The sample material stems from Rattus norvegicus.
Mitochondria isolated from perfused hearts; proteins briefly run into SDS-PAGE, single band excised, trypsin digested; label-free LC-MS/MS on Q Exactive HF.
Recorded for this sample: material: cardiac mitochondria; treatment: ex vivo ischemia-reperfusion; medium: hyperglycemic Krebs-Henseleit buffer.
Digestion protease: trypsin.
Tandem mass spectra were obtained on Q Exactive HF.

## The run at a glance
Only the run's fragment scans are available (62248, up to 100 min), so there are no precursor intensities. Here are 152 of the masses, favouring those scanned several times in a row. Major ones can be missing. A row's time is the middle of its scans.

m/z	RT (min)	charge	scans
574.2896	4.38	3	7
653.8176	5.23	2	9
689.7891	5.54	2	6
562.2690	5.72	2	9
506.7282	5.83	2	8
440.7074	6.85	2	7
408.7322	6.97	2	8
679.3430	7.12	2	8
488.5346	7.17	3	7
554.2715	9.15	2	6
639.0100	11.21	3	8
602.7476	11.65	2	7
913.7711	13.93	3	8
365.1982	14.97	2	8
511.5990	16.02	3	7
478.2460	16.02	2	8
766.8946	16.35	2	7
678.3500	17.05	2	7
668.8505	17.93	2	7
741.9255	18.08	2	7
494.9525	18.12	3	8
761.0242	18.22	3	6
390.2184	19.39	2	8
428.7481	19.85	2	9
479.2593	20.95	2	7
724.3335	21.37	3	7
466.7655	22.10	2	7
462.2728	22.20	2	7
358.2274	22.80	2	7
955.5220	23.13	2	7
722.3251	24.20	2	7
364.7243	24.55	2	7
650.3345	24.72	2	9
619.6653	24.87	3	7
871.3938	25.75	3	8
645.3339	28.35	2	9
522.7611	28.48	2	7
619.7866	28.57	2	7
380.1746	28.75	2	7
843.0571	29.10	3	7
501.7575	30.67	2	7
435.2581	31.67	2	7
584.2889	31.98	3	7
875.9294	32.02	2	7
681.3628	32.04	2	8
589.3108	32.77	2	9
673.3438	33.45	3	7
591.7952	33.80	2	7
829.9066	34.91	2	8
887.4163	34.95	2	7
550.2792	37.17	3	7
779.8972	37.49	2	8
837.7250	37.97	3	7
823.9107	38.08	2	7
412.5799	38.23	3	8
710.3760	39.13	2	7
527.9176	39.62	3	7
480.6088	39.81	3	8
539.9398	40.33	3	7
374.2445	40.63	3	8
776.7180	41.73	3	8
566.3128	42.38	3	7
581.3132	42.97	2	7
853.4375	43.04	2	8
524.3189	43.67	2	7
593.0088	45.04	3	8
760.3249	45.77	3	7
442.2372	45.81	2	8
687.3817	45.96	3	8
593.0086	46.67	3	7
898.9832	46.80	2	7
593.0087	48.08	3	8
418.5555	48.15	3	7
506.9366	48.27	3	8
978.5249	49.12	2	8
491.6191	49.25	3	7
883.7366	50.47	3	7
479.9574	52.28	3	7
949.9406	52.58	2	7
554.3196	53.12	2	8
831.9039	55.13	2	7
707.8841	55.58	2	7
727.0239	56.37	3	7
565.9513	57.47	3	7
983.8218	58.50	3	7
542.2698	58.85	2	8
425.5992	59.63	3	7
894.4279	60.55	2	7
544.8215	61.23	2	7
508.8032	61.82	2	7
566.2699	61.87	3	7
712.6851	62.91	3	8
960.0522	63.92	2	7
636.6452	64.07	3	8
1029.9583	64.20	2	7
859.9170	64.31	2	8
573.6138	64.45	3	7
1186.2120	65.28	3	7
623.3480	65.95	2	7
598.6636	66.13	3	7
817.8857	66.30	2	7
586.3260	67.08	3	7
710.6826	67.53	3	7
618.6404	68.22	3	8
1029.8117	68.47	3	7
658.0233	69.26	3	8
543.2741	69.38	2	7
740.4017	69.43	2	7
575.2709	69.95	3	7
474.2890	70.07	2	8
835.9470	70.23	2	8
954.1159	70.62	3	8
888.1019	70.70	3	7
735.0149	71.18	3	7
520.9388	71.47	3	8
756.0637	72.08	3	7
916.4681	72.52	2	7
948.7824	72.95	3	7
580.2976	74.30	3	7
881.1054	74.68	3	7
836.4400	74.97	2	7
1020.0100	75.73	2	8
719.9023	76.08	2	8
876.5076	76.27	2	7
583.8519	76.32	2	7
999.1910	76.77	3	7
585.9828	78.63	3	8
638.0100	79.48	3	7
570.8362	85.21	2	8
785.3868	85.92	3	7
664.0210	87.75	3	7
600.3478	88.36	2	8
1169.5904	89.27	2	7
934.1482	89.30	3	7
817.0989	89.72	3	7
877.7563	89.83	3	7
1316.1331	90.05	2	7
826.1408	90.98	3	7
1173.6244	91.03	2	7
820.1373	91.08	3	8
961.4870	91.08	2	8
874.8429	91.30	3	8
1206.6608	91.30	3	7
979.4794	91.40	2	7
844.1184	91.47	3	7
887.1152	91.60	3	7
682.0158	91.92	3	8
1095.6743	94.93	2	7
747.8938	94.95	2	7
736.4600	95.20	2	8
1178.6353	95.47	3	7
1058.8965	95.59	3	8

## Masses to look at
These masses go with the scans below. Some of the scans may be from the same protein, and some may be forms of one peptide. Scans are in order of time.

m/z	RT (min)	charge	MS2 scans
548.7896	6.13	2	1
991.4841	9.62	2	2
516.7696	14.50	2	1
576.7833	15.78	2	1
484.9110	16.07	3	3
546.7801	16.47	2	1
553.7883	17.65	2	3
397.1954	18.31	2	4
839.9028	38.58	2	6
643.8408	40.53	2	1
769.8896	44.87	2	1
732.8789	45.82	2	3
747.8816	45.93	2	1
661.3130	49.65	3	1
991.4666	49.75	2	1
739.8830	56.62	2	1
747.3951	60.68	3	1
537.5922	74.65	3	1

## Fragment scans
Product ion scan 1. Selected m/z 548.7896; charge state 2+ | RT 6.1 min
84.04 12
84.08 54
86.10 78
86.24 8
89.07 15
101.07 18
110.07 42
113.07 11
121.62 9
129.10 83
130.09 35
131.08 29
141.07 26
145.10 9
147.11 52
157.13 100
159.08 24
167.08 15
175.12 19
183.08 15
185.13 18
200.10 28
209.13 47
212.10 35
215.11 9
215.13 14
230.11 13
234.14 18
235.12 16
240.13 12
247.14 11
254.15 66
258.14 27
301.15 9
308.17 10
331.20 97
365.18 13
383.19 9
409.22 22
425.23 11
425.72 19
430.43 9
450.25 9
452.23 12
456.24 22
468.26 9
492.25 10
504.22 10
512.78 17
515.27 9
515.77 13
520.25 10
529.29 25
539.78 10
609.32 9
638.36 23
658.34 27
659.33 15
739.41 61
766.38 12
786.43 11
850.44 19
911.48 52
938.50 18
What each peak is: 147.11 -> y1, 234.14 -> y2, 331.20 -> y3, 468.26 -> y4, 638.36 -> y6, 739.41 -> y7, 938.50 -> y9, 159.08 -> b2, 230.11 -> b3, 766.38 -> b8, 129.10 -> y1-H2O, 130.09 -> y1-NH3, 450.25 -> y4-H2O, 850.44 -> y8-NH3, 425.23 -> y8-H2O²⁺, 425.72 -> y8-NH3²⁺, 141.07 -> b2-H2O, 212.10 -> b3-H2O, 131.08 -> a2, 539.78 -> precursor-H2O²⁺, 200.10 -> internal AQ, 235.12 -> internal HP, 301.15 -> internal TAQ, 308.17 -> internal GLH, 409.22 -> internal TGLH, 84.04 -> Q-NH3 immonium, 84.08 -> K-NH3 immonium, 86.10 -> L/I immonium, 101.07 -> Q immonium, 110.07 -> H immonium
Top hit: GTAQTGLHPSK
Est. probability: 99%
Runners-up: none
Protein: Perilipin 4 (Plin4, M0R7S5)

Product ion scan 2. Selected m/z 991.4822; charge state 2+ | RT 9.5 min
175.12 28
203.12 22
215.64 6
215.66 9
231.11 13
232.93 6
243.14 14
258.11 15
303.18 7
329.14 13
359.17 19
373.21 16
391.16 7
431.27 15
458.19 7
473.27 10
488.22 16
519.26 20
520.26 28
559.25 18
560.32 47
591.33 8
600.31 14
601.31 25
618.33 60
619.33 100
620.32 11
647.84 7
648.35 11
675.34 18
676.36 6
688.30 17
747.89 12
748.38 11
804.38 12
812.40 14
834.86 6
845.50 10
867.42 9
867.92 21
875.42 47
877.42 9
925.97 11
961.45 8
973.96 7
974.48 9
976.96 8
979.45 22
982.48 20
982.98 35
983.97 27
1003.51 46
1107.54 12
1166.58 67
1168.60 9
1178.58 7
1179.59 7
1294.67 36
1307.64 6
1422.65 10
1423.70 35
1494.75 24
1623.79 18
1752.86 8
What each peak is: 175.12 -> y1, 303.18 -> y2, 974.48 -> y8, 231.11 -> b2, 359.17 -> b3, 488.22 -> b4, 559.25 -> b5, 688.30 -> b6, 867.42 -> y14-NH3²⁺, 203.12 -> a2, 982.48 -> precursor-NH3²⁺, 867.92 -> y14-NH3²⁺ M+1, 982.98 -> precursor-NH3²⁺ M+1
Top hit: MVQEAERYKAEDEVQR via the M+1 peak
Est. probability: 80%
Runners-up: none
Protein: Heat shock 70 kDa protein 1B (Hspa1b, P0DMW1), if the peptide is right

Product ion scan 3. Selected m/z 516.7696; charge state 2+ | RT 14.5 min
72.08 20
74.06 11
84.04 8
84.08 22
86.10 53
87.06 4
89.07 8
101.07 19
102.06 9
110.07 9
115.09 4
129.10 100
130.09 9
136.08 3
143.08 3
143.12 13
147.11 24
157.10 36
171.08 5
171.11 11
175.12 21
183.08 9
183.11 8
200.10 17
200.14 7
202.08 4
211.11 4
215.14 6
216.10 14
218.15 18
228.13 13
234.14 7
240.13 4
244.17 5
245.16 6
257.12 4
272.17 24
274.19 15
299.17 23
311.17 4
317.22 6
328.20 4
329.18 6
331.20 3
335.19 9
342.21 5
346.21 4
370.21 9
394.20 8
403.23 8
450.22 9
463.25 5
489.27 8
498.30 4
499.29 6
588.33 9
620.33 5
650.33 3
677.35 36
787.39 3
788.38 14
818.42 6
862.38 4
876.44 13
What each peak is: 147.11 -> y1, 234.14 -> y2, 335.19 -> y3, 450.22 -> y4, 620.33 -> y6, 677.35 -> y7, 876.44 -> y9, 157.10 -> b2, 228.13 -> b3, 130.09 -> y1-NH3, 787.39 -> y8-H2O, 788.38 -> y8-NH3, 394.20 -> y8-H2O²⁺, 129.10 -> a2, 200.14 -> a3, 143.12 -> internal VA-CO, 171.11 -> internal VA, 200.10 -> internal AQ, 257.12 -> internal AQG, 299.17 -> internal VAQ, 72.08 -> V immonium, 74.06 -> T immonium, 84.04 -> Q-NH3 immonium, 84.08 -> K-NH3 immonium, 86.10 -> L/I immonium, 101.07 -> Q immonium
Top hit: GVAQGGLDTSK
Est. probability: 99%
Runners-up: none
Protein: Perilipin 4 (Plin4, M0R7S5)

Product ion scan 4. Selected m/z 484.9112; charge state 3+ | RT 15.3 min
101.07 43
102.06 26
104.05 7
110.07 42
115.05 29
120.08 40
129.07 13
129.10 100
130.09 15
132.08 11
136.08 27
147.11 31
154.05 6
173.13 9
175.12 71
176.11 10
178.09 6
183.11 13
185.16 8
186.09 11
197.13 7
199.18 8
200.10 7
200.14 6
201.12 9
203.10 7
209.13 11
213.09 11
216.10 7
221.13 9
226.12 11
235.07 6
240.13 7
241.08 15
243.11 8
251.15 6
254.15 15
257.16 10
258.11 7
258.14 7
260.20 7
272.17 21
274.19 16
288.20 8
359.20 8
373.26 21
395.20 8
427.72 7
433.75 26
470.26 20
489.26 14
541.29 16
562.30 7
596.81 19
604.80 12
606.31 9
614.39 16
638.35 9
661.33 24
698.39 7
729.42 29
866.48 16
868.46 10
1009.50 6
What each peak is: 175.12 -> y1, 274.19 -> y2, 373.26 -> y3, 614.39 -> y5, 729.42 -> y6, 866.48 -> y7, 433.75 -> y7²⁺, 541.29 -> y9²⁺, 115.05 -> b2, 243.11 -> b3, 257.16 -> y2-NH3, 489.26 -> y8-NH3²⁺, 596.81 -> y10-H2O²⁺, 661.33 -> y11-NH3²⁺, 101.07 -> Q immonium, 102.06 -> E immonium, 110.07 -> H immonium
Top hit: GGQESQHDQLVVR
Est. probability: 99%
Runners-up: none
Protein: Golgi membrane protein 1 (Golm1, A0ABK0M4C4)

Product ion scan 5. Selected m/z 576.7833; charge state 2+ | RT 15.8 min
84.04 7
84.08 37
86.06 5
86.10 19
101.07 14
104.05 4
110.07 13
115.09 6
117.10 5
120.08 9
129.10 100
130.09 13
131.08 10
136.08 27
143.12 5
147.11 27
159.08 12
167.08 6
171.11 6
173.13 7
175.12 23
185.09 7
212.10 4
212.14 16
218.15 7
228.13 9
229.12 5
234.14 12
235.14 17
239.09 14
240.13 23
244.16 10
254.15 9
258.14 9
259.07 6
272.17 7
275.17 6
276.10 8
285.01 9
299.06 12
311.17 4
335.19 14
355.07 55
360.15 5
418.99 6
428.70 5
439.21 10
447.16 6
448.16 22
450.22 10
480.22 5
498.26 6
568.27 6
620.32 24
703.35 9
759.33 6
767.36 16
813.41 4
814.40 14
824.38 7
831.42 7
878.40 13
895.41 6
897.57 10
What each peak is: 147.11 -> y1, 234.14 -> y2, 335.19 -> y3, 450.22 -> y4, 620.32 -> y6, 767.36 -> y7, 895.41 -> y8, 159.08 -> b2, 258.14 -> b3, 129.10 -> y1-H2O, 130.09 -> y1-NH3, 703.35 -> y7-CH4SO, 831.42 -> y8-CH4SO, 878.40 -> y8-NH3, 439.21 -> y8-H2O²⁺, 240.13 -> b3-H2O, 131.08 -> a2, 568.27 -> precursor-NH3²⁺, 84.04 -> Q-NH3 immonium, 84.08 -> K-NH3 immonium, 86.10 -> L/I immonium, 101.07 -> Q immonium, 104.05 -> M immonium
Top hit: GTVQM(+15.99)GLDTSK
Est. probability: 99%
Runners-up: none
Protein: Perilipin 4 (Plin4, M0R7S5)

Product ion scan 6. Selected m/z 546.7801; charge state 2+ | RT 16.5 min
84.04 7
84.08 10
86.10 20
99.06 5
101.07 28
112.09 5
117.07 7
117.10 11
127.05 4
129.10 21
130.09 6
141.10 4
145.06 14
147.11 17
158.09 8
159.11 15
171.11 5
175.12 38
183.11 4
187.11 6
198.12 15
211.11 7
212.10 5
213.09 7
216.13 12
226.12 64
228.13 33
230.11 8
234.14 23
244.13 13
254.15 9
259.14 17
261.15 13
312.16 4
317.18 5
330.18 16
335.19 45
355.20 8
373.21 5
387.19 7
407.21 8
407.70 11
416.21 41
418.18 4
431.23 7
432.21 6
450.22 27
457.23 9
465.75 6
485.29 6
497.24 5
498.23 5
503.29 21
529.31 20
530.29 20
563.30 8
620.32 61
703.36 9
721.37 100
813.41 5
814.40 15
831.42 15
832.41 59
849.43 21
What each peak is: 147.11 -> y1, 234.14 -> y2, 335.19 -> y3, 450.22 -> y4, 563.30 -> y5, 620.32 -> y6, 721.37 -> y7, 849.43 -> y8, 145.06 -> b2, 244.13 -> b3, 129.10 -> y1-H2O, 130.09 -> y1-NH3, 317.18 -> y3-H2O, 432.21 -> y4-H2O, 703.36 -> y7-H2O, 831.42 -> y8-H2O, 832.41 -> y8-NH3, 416.21 -> y8-H2O²⁺, 465.75 -> y9-H2O²⁺, 127.05 -> b2-H2O, 226.12 -> b3-H2O, 117.07 -> a2, 216.13 -> a3, 159.11 -> internal SV-CO, 171.11 -> internal GL, 187.11 -> internal SV, 212.10 -> internal QT-H2O, 228.13 -> internal VQ, 230.11 -> internal QT, 387.19 -> internal TGLD, 84.04 -> Q-NH3 immonium, 84.08 -> K-NH3 immonium, 86.10 -> L/I immonium, 101.07 -> Q immonium
Top hit: GSVQTGLDTSK
Est. probability: 99%
Runners-up: none
Protein: Perilipin 4 (Plin4, M0R7S5)

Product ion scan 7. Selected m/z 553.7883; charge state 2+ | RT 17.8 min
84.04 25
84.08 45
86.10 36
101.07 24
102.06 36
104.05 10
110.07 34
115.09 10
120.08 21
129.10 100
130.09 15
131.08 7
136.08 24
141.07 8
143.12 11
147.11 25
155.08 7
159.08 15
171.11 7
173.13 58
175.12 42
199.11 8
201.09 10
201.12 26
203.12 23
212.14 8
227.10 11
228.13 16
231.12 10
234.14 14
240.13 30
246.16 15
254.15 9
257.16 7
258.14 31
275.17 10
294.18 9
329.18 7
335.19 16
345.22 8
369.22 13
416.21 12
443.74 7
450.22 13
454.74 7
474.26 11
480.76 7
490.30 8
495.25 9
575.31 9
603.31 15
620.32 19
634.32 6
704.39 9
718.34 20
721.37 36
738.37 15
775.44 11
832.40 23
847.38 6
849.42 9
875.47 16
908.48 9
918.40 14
What each peak is: 147.11 -> y1, 234.14 -> y2, 335.19 -> y3, 450.22 -> y4, 620.32 -> y6, 721.37 -> y7, 849.42 -> y8, 159.08 -> b2, 258.14 -> b3, 129.10 -> y1-H2O, 130.09 -> y1-NH3, 832.40 -> y8-NH3, 416.21 -> y8-H2O²⁺, 141.07 -> b2-H2O, 240.13 -> b3-H2O, 131.08 -> a2, 329.18 -> internal TVQ, 84.04 -> Q-NH3 immonium, 84.08 -> K-NH3 immonium, 86.10 -> L/I immonium, 101.07 -> Q immonium
Top hit: GTVQTGLDTSK
Est. probability: 99%
Runners-up: none
Protein: Perilipin 4 (Plin4, M0R7S5)

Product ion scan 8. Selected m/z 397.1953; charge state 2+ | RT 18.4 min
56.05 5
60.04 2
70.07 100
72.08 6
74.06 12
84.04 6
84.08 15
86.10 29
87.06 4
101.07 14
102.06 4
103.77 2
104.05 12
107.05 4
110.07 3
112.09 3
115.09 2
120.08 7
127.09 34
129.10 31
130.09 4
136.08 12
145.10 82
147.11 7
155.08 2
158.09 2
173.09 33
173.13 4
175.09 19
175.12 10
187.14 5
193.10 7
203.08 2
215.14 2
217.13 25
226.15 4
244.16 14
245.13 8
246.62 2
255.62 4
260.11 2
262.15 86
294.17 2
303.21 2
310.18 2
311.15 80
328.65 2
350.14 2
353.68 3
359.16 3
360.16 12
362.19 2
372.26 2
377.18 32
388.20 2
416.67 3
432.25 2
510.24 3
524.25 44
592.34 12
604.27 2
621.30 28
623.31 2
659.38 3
What each peak is: 175.12 -> y1, 262.15 -> y2, 377.18 -> y3, 524.25 -> y4, 621.30 -> y5, 311.15 -> y5²⁺, 173.09 -> b2, 158.09 -> y1-NH3, 245.13 -> y2-NH3, 604.27 -> y5-NH3, 155.08 -> b2-H2O, 74.06 -> a1, 145.10 -> a2, 360.16 -> internal PFD, 60.04 -> S immonium, 70.07 -> P immonium, 112.09 -> R-NH3 immonium, 120.08 -> F immonium
Top hit: TAPFDSR
Est. probability: 99%
Runners-up: none
Protein: Cytochrome c oxidase subunit 6B1 (Cox6b1, A6JA04)

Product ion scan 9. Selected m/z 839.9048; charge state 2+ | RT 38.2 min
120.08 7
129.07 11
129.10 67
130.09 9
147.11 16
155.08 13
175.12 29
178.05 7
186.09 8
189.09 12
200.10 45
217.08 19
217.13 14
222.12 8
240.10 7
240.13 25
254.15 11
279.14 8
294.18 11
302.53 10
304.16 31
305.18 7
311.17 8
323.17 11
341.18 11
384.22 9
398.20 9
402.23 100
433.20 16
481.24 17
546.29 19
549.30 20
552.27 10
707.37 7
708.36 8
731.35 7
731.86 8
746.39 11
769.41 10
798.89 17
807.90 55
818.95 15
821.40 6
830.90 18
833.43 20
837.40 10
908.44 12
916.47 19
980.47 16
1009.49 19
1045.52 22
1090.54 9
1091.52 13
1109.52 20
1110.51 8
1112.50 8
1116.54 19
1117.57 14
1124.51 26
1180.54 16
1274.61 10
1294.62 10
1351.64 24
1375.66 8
What each peak is: 147.11 -> y1, 305.18 -> y3, 402.23 -> y4, 549.30 -> y5, 707.37 -> y7, 821.40 -> y8, 908.44 -> y9, 1009.49 -> y10, 1124.51 -> y11, 1294.62 -> y13, 1351.64 -> y14, 129.07 -> b2, 200.10 -> b3, 129.10 -> y1-H2O, 130.09 -> y1-NH3, 384.22 -> y4-H2O, 731.35 -> y15-H2O²⁺, 1112.50 -> b13-H2O, 830.90 -> precursor-H2O²⁺, 120.08 -> F immonium, 731.86 -> y15-H2O²⁺ M+1
Top hit: GAAQGGLDTSNSAFPGTK
Est. probability: 99%
Runners-up: none
Protein: Perilipin 4 (Plin4, M0R7S5)

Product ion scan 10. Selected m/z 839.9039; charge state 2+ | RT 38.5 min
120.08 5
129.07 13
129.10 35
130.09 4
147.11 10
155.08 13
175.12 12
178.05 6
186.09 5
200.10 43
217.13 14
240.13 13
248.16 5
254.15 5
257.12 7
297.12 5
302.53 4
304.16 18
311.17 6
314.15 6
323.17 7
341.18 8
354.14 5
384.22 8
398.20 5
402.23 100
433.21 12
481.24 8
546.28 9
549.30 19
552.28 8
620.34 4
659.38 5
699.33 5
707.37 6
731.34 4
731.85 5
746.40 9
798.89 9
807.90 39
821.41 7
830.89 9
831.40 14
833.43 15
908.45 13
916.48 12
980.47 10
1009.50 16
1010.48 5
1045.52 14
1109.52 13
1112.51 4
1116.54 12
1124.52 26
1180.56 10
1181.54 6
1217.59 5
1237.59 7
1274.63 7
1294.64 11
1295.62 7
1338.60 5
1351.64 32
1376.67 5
Same precursor as scan 9 and at about the same time. The peaks in common include that scan's y5, y7, y8, y9, y10, y11, y13 and y14.
What each peak is: 147.11 -> y1, 248.16 -> y2, 402.23 -> y4, 549.30 -> y5, 620.34 -> y6, 707.37 -> y7, 821.41 -> y8, 908.45 -> y9, 1009.50 -> y10, 1124.52 -> y11, 1237.59 -> y12, 1294.64 -> y13, 1351.64 -> y14, 129.07 -> b2, 200.10 -> b3, 129.10 -> y1-H2O, 130.09 -> y1-NH3, 384.22 -> y4-H2O, 731.34 -> y15-H2O²⁺, 731.85 -> y15-NH3²⁺, 1112.51 -> b13-H2O, 830.89 -> precursor-H2O²⁺, 831.40 -> precursor-NH3²⁺, 155.08 -> internal PG, 186.09 -> internal QG, 257.12 -> internal AQG, 314.15 -> internal AQGG, 120.08 -> F immonium
Top hit: GAAQGGLDTSNSAFPGTK
Est. probability: 99%
Runners-up: none
Protein: Perilipin 4 (Plin4, M0R7S5)

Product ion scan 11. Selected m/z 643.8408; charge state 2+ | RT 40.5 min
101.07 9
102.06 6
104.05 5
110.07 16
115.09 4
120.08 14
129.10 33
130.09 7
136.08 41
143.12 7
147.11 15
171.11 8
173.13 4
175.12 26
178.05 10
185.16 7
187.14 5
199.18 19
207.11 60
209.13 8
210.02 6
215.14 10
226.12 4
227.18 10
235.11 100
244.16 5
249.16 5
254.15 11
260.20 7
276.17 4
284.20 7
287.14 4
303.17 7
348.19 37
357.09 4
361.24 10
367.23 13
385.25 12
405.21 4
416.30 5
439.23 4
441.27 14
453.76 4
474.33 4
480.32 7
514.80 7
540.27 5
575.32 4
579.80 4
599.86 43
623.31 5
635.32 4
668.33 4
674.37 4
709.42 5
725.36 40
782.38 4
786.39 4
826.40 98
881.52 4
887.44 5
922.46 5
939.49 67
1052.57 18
What each peak is: 175.12 -> y1, 276.17 -> y2, 439.23 -> y3, 540.27 -> y4, 668.33 -> y5, 725.36 -> y6, 826.40 -> y7, 939.49 -> y8, 1052.57 -> y9, 235.11 -> b2, 348.19 -> b3, 922.46 -> y8-NH3, 207.11 -> a2, 635.32 -> precursor-NH3²⁺, 187.14 -> internal IT-CO, 199.18 -> internal II-CO, 215.14 -> internal IT, 227.18 -> internal II, 287.14 -> internal TGQ, 385.25 -> internal IITG, 101.07 -> Q immonium, 136.08 -> Y immonium
Top hit: AYIITGQTYTR
Est. probability: 99%
Runners-up: none
Protein: Adenylosuccinate lyase (Adsl, A6HSY1)

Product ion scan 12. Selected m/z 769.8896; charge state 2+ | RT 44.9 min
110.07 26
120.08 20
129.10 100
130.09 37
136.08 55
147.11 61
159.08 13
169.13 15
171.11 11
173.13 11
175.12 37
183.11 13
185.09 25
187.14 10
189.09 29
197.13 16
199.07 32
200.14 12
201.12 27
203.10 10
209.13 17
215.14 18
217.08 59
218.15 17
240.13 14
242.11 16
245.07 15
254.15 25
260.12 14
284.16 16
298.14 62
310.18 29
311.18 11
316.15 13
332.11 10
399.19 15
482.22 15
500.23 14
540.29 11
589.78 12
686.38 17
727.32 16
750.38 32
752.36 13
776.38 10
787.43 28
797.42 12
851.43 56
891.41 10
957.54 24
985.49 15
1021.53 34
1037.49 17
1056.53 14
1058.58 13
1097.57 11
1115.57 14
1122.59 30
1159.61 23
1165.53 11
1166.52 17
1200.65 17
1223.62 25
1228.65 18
What each peak is: 147.11 -> y1, 218.15 -> y2, 750.38 -> y7, 851.43 -> y8, 1021.53 -> y10, 1122.59 -> y11, 1223.62 -> y12, 217.08 -> b2, 316.15 -> b3, 129.10 -> y1-H2O, 130.09 -> y1-NH3, 200.14 -> y2-H2O, 201.12 -> y2-NH3, 686.38 -> y7-CH4SO, 787.43 -> y8-CH4SO, 957.54 -> y10-CH4SO, 1058.58 -> y11-CH4SO, 199.07 -> b2-H2O, 298.14 -> b3-H2O, 399.19 -> b4-H2O, 500.23 -> b5-H2O, 189.09 -> a2, 242.11 -> internal TTG-H2O, 260.12 -> internal TTG
Top hit: DTVTTGLTGTM(+15.99)NLAK
Est. probability: 99%
Runners-up: none
Protein: Perilipin 4 (Plin4, M0R7S5)

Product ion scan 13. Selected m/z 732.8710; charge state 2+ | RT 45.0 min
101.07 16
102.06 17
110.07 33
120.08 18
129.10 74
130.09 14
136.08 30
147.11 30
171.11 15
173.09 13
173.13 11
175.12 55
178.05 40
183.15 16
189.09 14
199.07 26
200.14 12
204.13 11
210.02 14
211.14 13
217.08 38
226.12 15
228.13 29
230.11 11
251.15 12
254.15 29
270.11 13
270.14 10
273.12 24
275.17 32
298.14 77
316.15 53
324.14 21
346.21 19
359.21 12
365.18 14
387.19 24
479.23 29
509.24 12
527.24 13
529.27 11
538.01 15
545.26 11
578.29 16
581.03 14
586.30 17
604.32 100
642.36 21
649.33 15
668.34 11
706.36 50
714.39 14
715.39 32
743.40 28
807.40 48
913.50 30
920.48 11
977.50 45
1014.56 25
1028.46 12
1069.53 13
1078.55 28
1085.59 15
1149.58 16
What each peak is: 147.11 -> y1, 365.18 -> y3, 479.23 -> y4, 578.29 -> y5, 649.33 -> y6, 706.36 -> y7, 807.40 -> y8, 920.48 -> y9, 977.50 -> y10, 1078.55 -> y11, 1149.58 -> y12, 217.08 -> b2, 316.15 -> b3, 387.19 -> b4, 545.26 -> b6, 129.10 -> y1-H2O, 130.09 -> y1-NH3, 200.14 -> y2-H2O, 642.36 -> y7-CH4SO, 743.40 -> y8-CH4SO, 913.50 -> y10-CH4SO, 1014.56 -> y11-CH4SO, 1085.59 -> y12-CH4SO, 199.07 -> b2-H2O, 298.14 -> b3-H2O, 527.24 -> b6-H2O, 189.09 -> a2, 228.13 -> internal GAV, 230.11 -> internal ATG
Top hit: DTVATGLTGAVNM(+15.99)AK
Est. probability: 99%
Runners-up: none
Protein: Perilipin 4 (Plin4, M0R7S5)

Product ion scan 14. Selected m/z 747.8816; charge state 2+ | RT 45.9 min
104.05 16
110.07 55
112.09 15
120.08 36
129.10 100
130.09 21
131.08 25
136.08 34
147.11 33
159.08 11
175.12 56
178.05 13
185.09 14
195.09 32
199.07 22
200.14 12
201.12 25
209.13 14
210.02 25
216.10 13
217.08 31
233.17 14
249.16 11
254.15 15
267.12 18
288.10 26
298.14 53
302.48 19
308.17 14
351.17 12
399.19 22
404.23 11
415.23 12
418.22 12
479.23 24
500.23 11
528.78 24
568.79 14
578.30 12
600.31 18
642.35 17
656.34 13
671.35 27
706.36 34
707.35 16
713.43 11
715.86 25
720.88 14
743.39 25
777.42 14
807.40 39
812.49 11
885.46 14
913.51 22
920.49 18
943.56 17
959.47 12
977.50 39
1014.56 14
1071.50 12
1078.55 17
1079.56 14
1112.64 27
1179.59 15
What each peak is: 147.11 -> y1, 479.23 -> y4, 578.30 -> y5, 706.36 -> y7, 807.40 -> y8, 920.49 -> y9, 977.50 -> y10, 1078.55 -> y11, 1179.59 -> y12, 217.08 -> b2, 129.10 -> y1-H2O, 130.09 -> y1-NH3, 200.14 -> y2-H2O, 201.12 -> y2-NH3, 415.23 -> y4-CH4SO, 642.35 -> y7-CH4SO, 913.51 -> y10-CH4SO, 1014.56 -> y11-CH4SO, 199.07 -> b2-H2O, 298.14 -> b3-H2O, 399.19 -> b4-H2O, 500.23 -> b5-H2O, 104.05 -> M immonium
Top hit: DTVTTGLTGAVNM(+15.99)AK
Est. probability: 90%
Runners-up: none
Protein: Perilipin 4 (Plin4, M0R7S5)

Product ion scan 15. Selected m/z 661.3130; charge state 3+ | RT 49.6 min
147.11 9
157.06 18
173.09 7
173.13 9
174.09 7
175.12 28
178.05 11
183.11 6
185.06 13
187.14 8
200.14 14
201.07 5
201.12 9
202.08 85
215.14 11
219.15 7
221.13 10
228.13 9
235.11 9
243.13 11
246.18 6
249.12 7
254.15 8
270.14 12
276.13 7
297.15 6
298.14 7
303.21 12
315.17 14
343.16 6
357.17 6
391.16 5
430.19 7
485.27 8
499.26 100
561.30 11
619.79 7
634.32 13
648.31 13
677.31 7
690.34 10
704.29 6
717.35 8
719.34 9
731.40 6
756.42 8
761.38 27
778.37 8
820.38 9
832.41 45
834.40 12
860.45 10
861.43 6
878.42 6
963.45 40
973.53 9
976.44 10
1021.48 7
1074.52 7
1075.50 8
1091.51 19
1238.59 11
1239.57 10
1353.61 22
What each peak is: 175.12 -> y1, 303.21 -> y2, 561.30 -> y4, 690.34 -> y5, 761.38 -> y6, 832.41 -> y7, 963.45 -> y8, 1091.51 -> y9, 1238.59 -> y10, 619.79 -> y10²⁺, 1353.61 -> y11, 677.31 -> y11²⁺, 834.40 -> y14²⁺, 202.08 -> b2, 315.17 -> b3, 185.06 -> b2-NH3, 297.15 -> b3-H2O, 298.14 -> b3-NH3, 174.09 -> a2, 173.13 -> internal LS-CO, 183.11 -> internal LS-H2O, 200.14 -> internal NL-CO, 201.12 -> internal LS, 228.13 -> internal NL, 276.13 -> internal FQ, 343.16 -> internal NID, 391.16 -> internal DFQ, 430.19 -> internal SNID
Top hit: SNLSNIDFQMAAEEEKR
Est. probability: 99%
Runners-up: none
Protein: Adenylosuccinate lyase (Adsl, A6HSY1)

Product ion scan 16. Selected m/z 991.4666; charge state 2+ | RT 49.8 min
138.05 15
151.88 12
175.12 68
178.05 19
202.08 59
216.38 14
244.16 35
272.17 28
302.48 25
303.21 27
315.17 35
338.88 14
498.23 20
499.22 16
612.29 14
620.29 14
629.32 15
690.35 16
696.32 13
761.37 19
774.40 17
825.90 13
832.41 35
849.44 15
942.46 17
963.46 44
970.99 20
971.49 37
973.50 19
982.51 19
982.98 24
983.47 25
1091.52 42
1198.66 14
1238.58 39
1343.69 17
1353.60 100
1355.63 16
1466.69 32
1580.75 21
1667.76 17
Same neutral mass as scan 15, at another charge and at about the same time. The peaks in common include that scan's y2, y5, y6, y7, y8, y9, y10 and y11.
What each peak is: 175.12 -> y1, 303.21 -> y2, 690.35 -> y5, 761.37 -> y6, 832.41 -> y7, 963.46 -> y8, 1091.52 -> y9, 1238.58 -> y10, 1353.60 -> y11, 1466.69 -> y12, 1580.75 -> y13, 1667.76 -> y14, 202.08 -> b2, 315.17 -> b3, 629.32 -> b6, 498.23 -> b5-H2O, 499.22 -> b5-NH3, 612.29 -> b6-NH3
Top hit: SNLSNIDFQMAAEEEKR
Est. probability: 99%
Runners-up: none
Protein: Adenylosuccinate lyase (Adsl, A6HSY1)

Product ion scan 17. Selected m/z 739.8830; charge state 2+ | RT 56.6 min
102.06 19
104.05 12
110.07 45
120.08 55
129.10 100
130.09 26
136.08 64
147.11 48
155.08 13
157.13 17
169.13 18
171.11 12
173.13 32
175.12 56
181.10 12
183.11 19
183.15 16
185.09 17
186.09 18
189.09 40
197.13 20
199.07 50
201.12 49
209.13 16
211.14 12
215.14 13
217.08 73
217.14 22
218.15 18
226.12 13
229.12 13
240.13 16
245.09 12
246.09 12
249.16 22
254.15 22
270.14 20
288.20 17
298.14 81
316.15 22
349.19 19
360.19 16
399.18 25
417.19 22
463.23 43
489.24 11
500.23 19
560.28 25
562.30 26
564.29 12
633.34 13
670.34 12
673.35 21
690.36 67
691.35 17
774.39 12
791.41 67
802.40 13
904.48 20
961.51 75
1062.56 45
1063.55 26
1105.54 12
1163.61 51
Relative to scan 14, the neutral mass is about 16.00 Da lighter. The peaks in common include that scan's b2 and y1. Moved by the same mass: scan 14's y4 to 463.23, y5 to 562.30, y7 to 690.36, y8 to 791.41, y9 to 904.48.
What each peak is: 147.11 -> y1, 218.15 -> y2, 349.19 -> y3, 463.23 -> y4, 562.30 -> y5, 633.34 -> y6, 690.36 -> y7, 791.41 -> y8, 904.48 -> y9, 961.51 -> y10, 1062.56 -> y11, 1163.61 -> y12, 217.08 -> b2, 316.15 -> b3, 417.19 -> b4, 129.10 -> y1-H2O, 130.09 -> y1-NH3, 201.12 -> y2-NH3, 774.39 -> y8-NH3, 673.35 -> y14-H2O²⁺, 199.07 -> b2-H2O, 298.14 -> b3-H2O, 399.18 -> b4-H2O, 500.23 -> b5-H2O, 670.34 -> b7-H2O, 189.09 -> a2, 171.11 -> internal GL, 197.13 -> internal LT-H2O, 215.14 -> internal LT, 246.09 -> internal NM, 104.05 -> M immonium
Top hit: DTVTTGLTGAVNMAK
Est. probability: 99%
Runners-up: none
Protein: Perilipin 4 (Plin4, M0R7S5)

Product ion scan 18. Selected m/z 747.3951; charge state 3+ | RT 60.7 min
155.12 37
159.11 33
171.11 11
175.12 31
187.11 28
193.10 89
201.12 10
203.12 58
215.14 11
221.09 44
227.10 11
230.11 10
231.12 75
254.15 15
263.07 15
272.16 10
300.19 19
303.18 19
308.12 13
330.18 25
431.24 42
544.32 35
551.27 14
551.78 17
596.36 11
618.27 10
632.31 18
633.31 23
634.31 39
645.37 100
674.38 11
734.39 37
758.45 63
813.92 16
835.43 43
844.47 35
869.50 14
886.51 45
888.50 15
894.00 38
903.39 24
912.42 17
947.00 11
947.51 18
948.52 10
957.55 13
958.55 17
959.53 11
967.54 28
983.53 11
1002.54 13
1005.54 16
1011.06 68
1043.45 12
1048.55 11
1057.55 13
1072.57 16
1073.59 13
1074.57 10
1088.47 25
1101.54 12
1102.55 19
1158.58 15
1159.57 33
What each peak is: 734.39 -> y7, 835.43 -> y8, 948.52 -> y9, 1005.54 -> y10, 187.11 -> b2, 300.19 -> b3, 431.24 -> b4, 201.12 -> y2-NH3, 330.18 -> y6-H2O²⁺, 159.11 -> a2
Top hit: SVLMGTKDTVTTGLTGTMNLAK via the M+1 peak
Est. probability: 90%
Runners-up: none
Protein: Perilipin 4 (Plin4, M0R7S5)

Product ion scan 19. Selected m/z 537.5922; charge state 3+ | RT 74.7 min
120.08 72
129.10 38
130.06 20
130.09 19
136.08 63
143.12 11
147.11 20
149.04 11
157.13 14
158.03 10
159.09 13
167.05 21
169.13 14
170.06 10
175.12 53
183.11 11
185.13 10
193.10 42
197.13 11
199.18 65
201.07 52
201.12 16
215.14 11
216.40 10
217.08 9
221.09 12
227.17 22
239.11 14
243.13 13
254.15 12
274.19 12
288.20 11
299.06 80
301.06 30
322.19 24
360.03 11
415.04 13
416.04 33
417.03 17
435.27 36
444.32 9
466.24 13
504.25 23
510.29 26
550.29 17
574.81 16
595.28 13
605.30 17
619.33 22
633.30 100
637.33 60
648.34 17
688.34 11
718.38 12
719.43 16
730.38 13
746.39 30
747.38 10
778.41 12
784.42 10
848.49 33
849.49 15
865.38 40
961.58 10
What each peak is: 175.12 -> y1, 322.19 -> y2, 435.27 -> y3, 550.29 -> y4, 637.33 -> y5, 865.38 -> y6, 504.25 -> b4, 633.30 -> b5, 746.39 -> b6, 605.30 -> a5, 120.08 -> F immonium
Top hit: ARFEELC(+125.05)SDLFR
Est. probability: 99%
Runners-up: none
Protein: Heat shock 70 kDa protein 1B (Hspa1b, P0DMW1)

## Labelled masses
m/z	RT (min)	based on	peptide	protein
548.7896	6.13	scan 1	GTAQTGLHPSK	Plin4
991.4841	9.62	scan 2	MVQEAERYKAEDEVQR via the M+1 peak (uncertain)	Hspa1b, if the peptide is right
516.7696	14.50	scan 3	GVAQGGLDTSK	Plin4
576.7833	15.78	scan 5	GTVQM(+15.99)GLDTSK	Plin4
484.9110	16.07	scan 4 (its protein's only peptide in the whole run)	GGQESQHDQLVVR	Golm1 (rests on one peptide)
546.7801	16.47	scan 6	GSVQTGLDTSK	Plin4
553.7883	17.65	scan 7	GTVQTGLDTSK	Plin4
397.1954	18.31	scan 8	TAPFDSR	Cox6b1
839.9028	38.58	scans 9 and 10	GAAQGGLDTSNSAFPGTK	Plin4
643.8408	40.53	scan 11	AYIITGQTYTR	Adsl
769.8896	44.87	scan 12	DTVTTGLTGTM(+15.99)NLAK	Plin4
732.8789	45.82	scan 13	DTVATGLTGAVNM(+15.99)AK	Plin4
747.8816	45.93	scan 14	DTVTTGLTGAVNM(+15.99)AK	Plin4
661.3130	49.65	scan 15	SNLSNIDFQMAAEEEKR	Adsl
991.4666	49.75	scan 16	SNLSNIDFQMAAEEEKR	Adsl
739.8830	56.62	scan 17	DTVTTGLTGAVNMAK	Plin4
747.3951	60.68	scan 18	SVLMGTKDTVTTGLTGTMNLAK via the M+1 peak	Plin4
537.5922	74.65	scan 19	ARFEELC(+125.05)SDLFR	Hspa1b

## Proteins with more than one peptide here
- Scans 1, 3, 5, 6, 7, 9, 10, 12, 13, 14, 17 and 18: 10 peptides of Perilipin 4 (Plin4, M0R7S5). These scans cover residues 164-211, 278-288, 362-376, 707-717, 1103-1113, 1136-1153 and 1169-1179 of its 1490 residues.
- Scans 11, 15 and 16: 2 peptides of Adenylosuccinate lyase (Adsl, A6HSY1). These scans cover residues 67-83 and 235-245 of its 484 residues.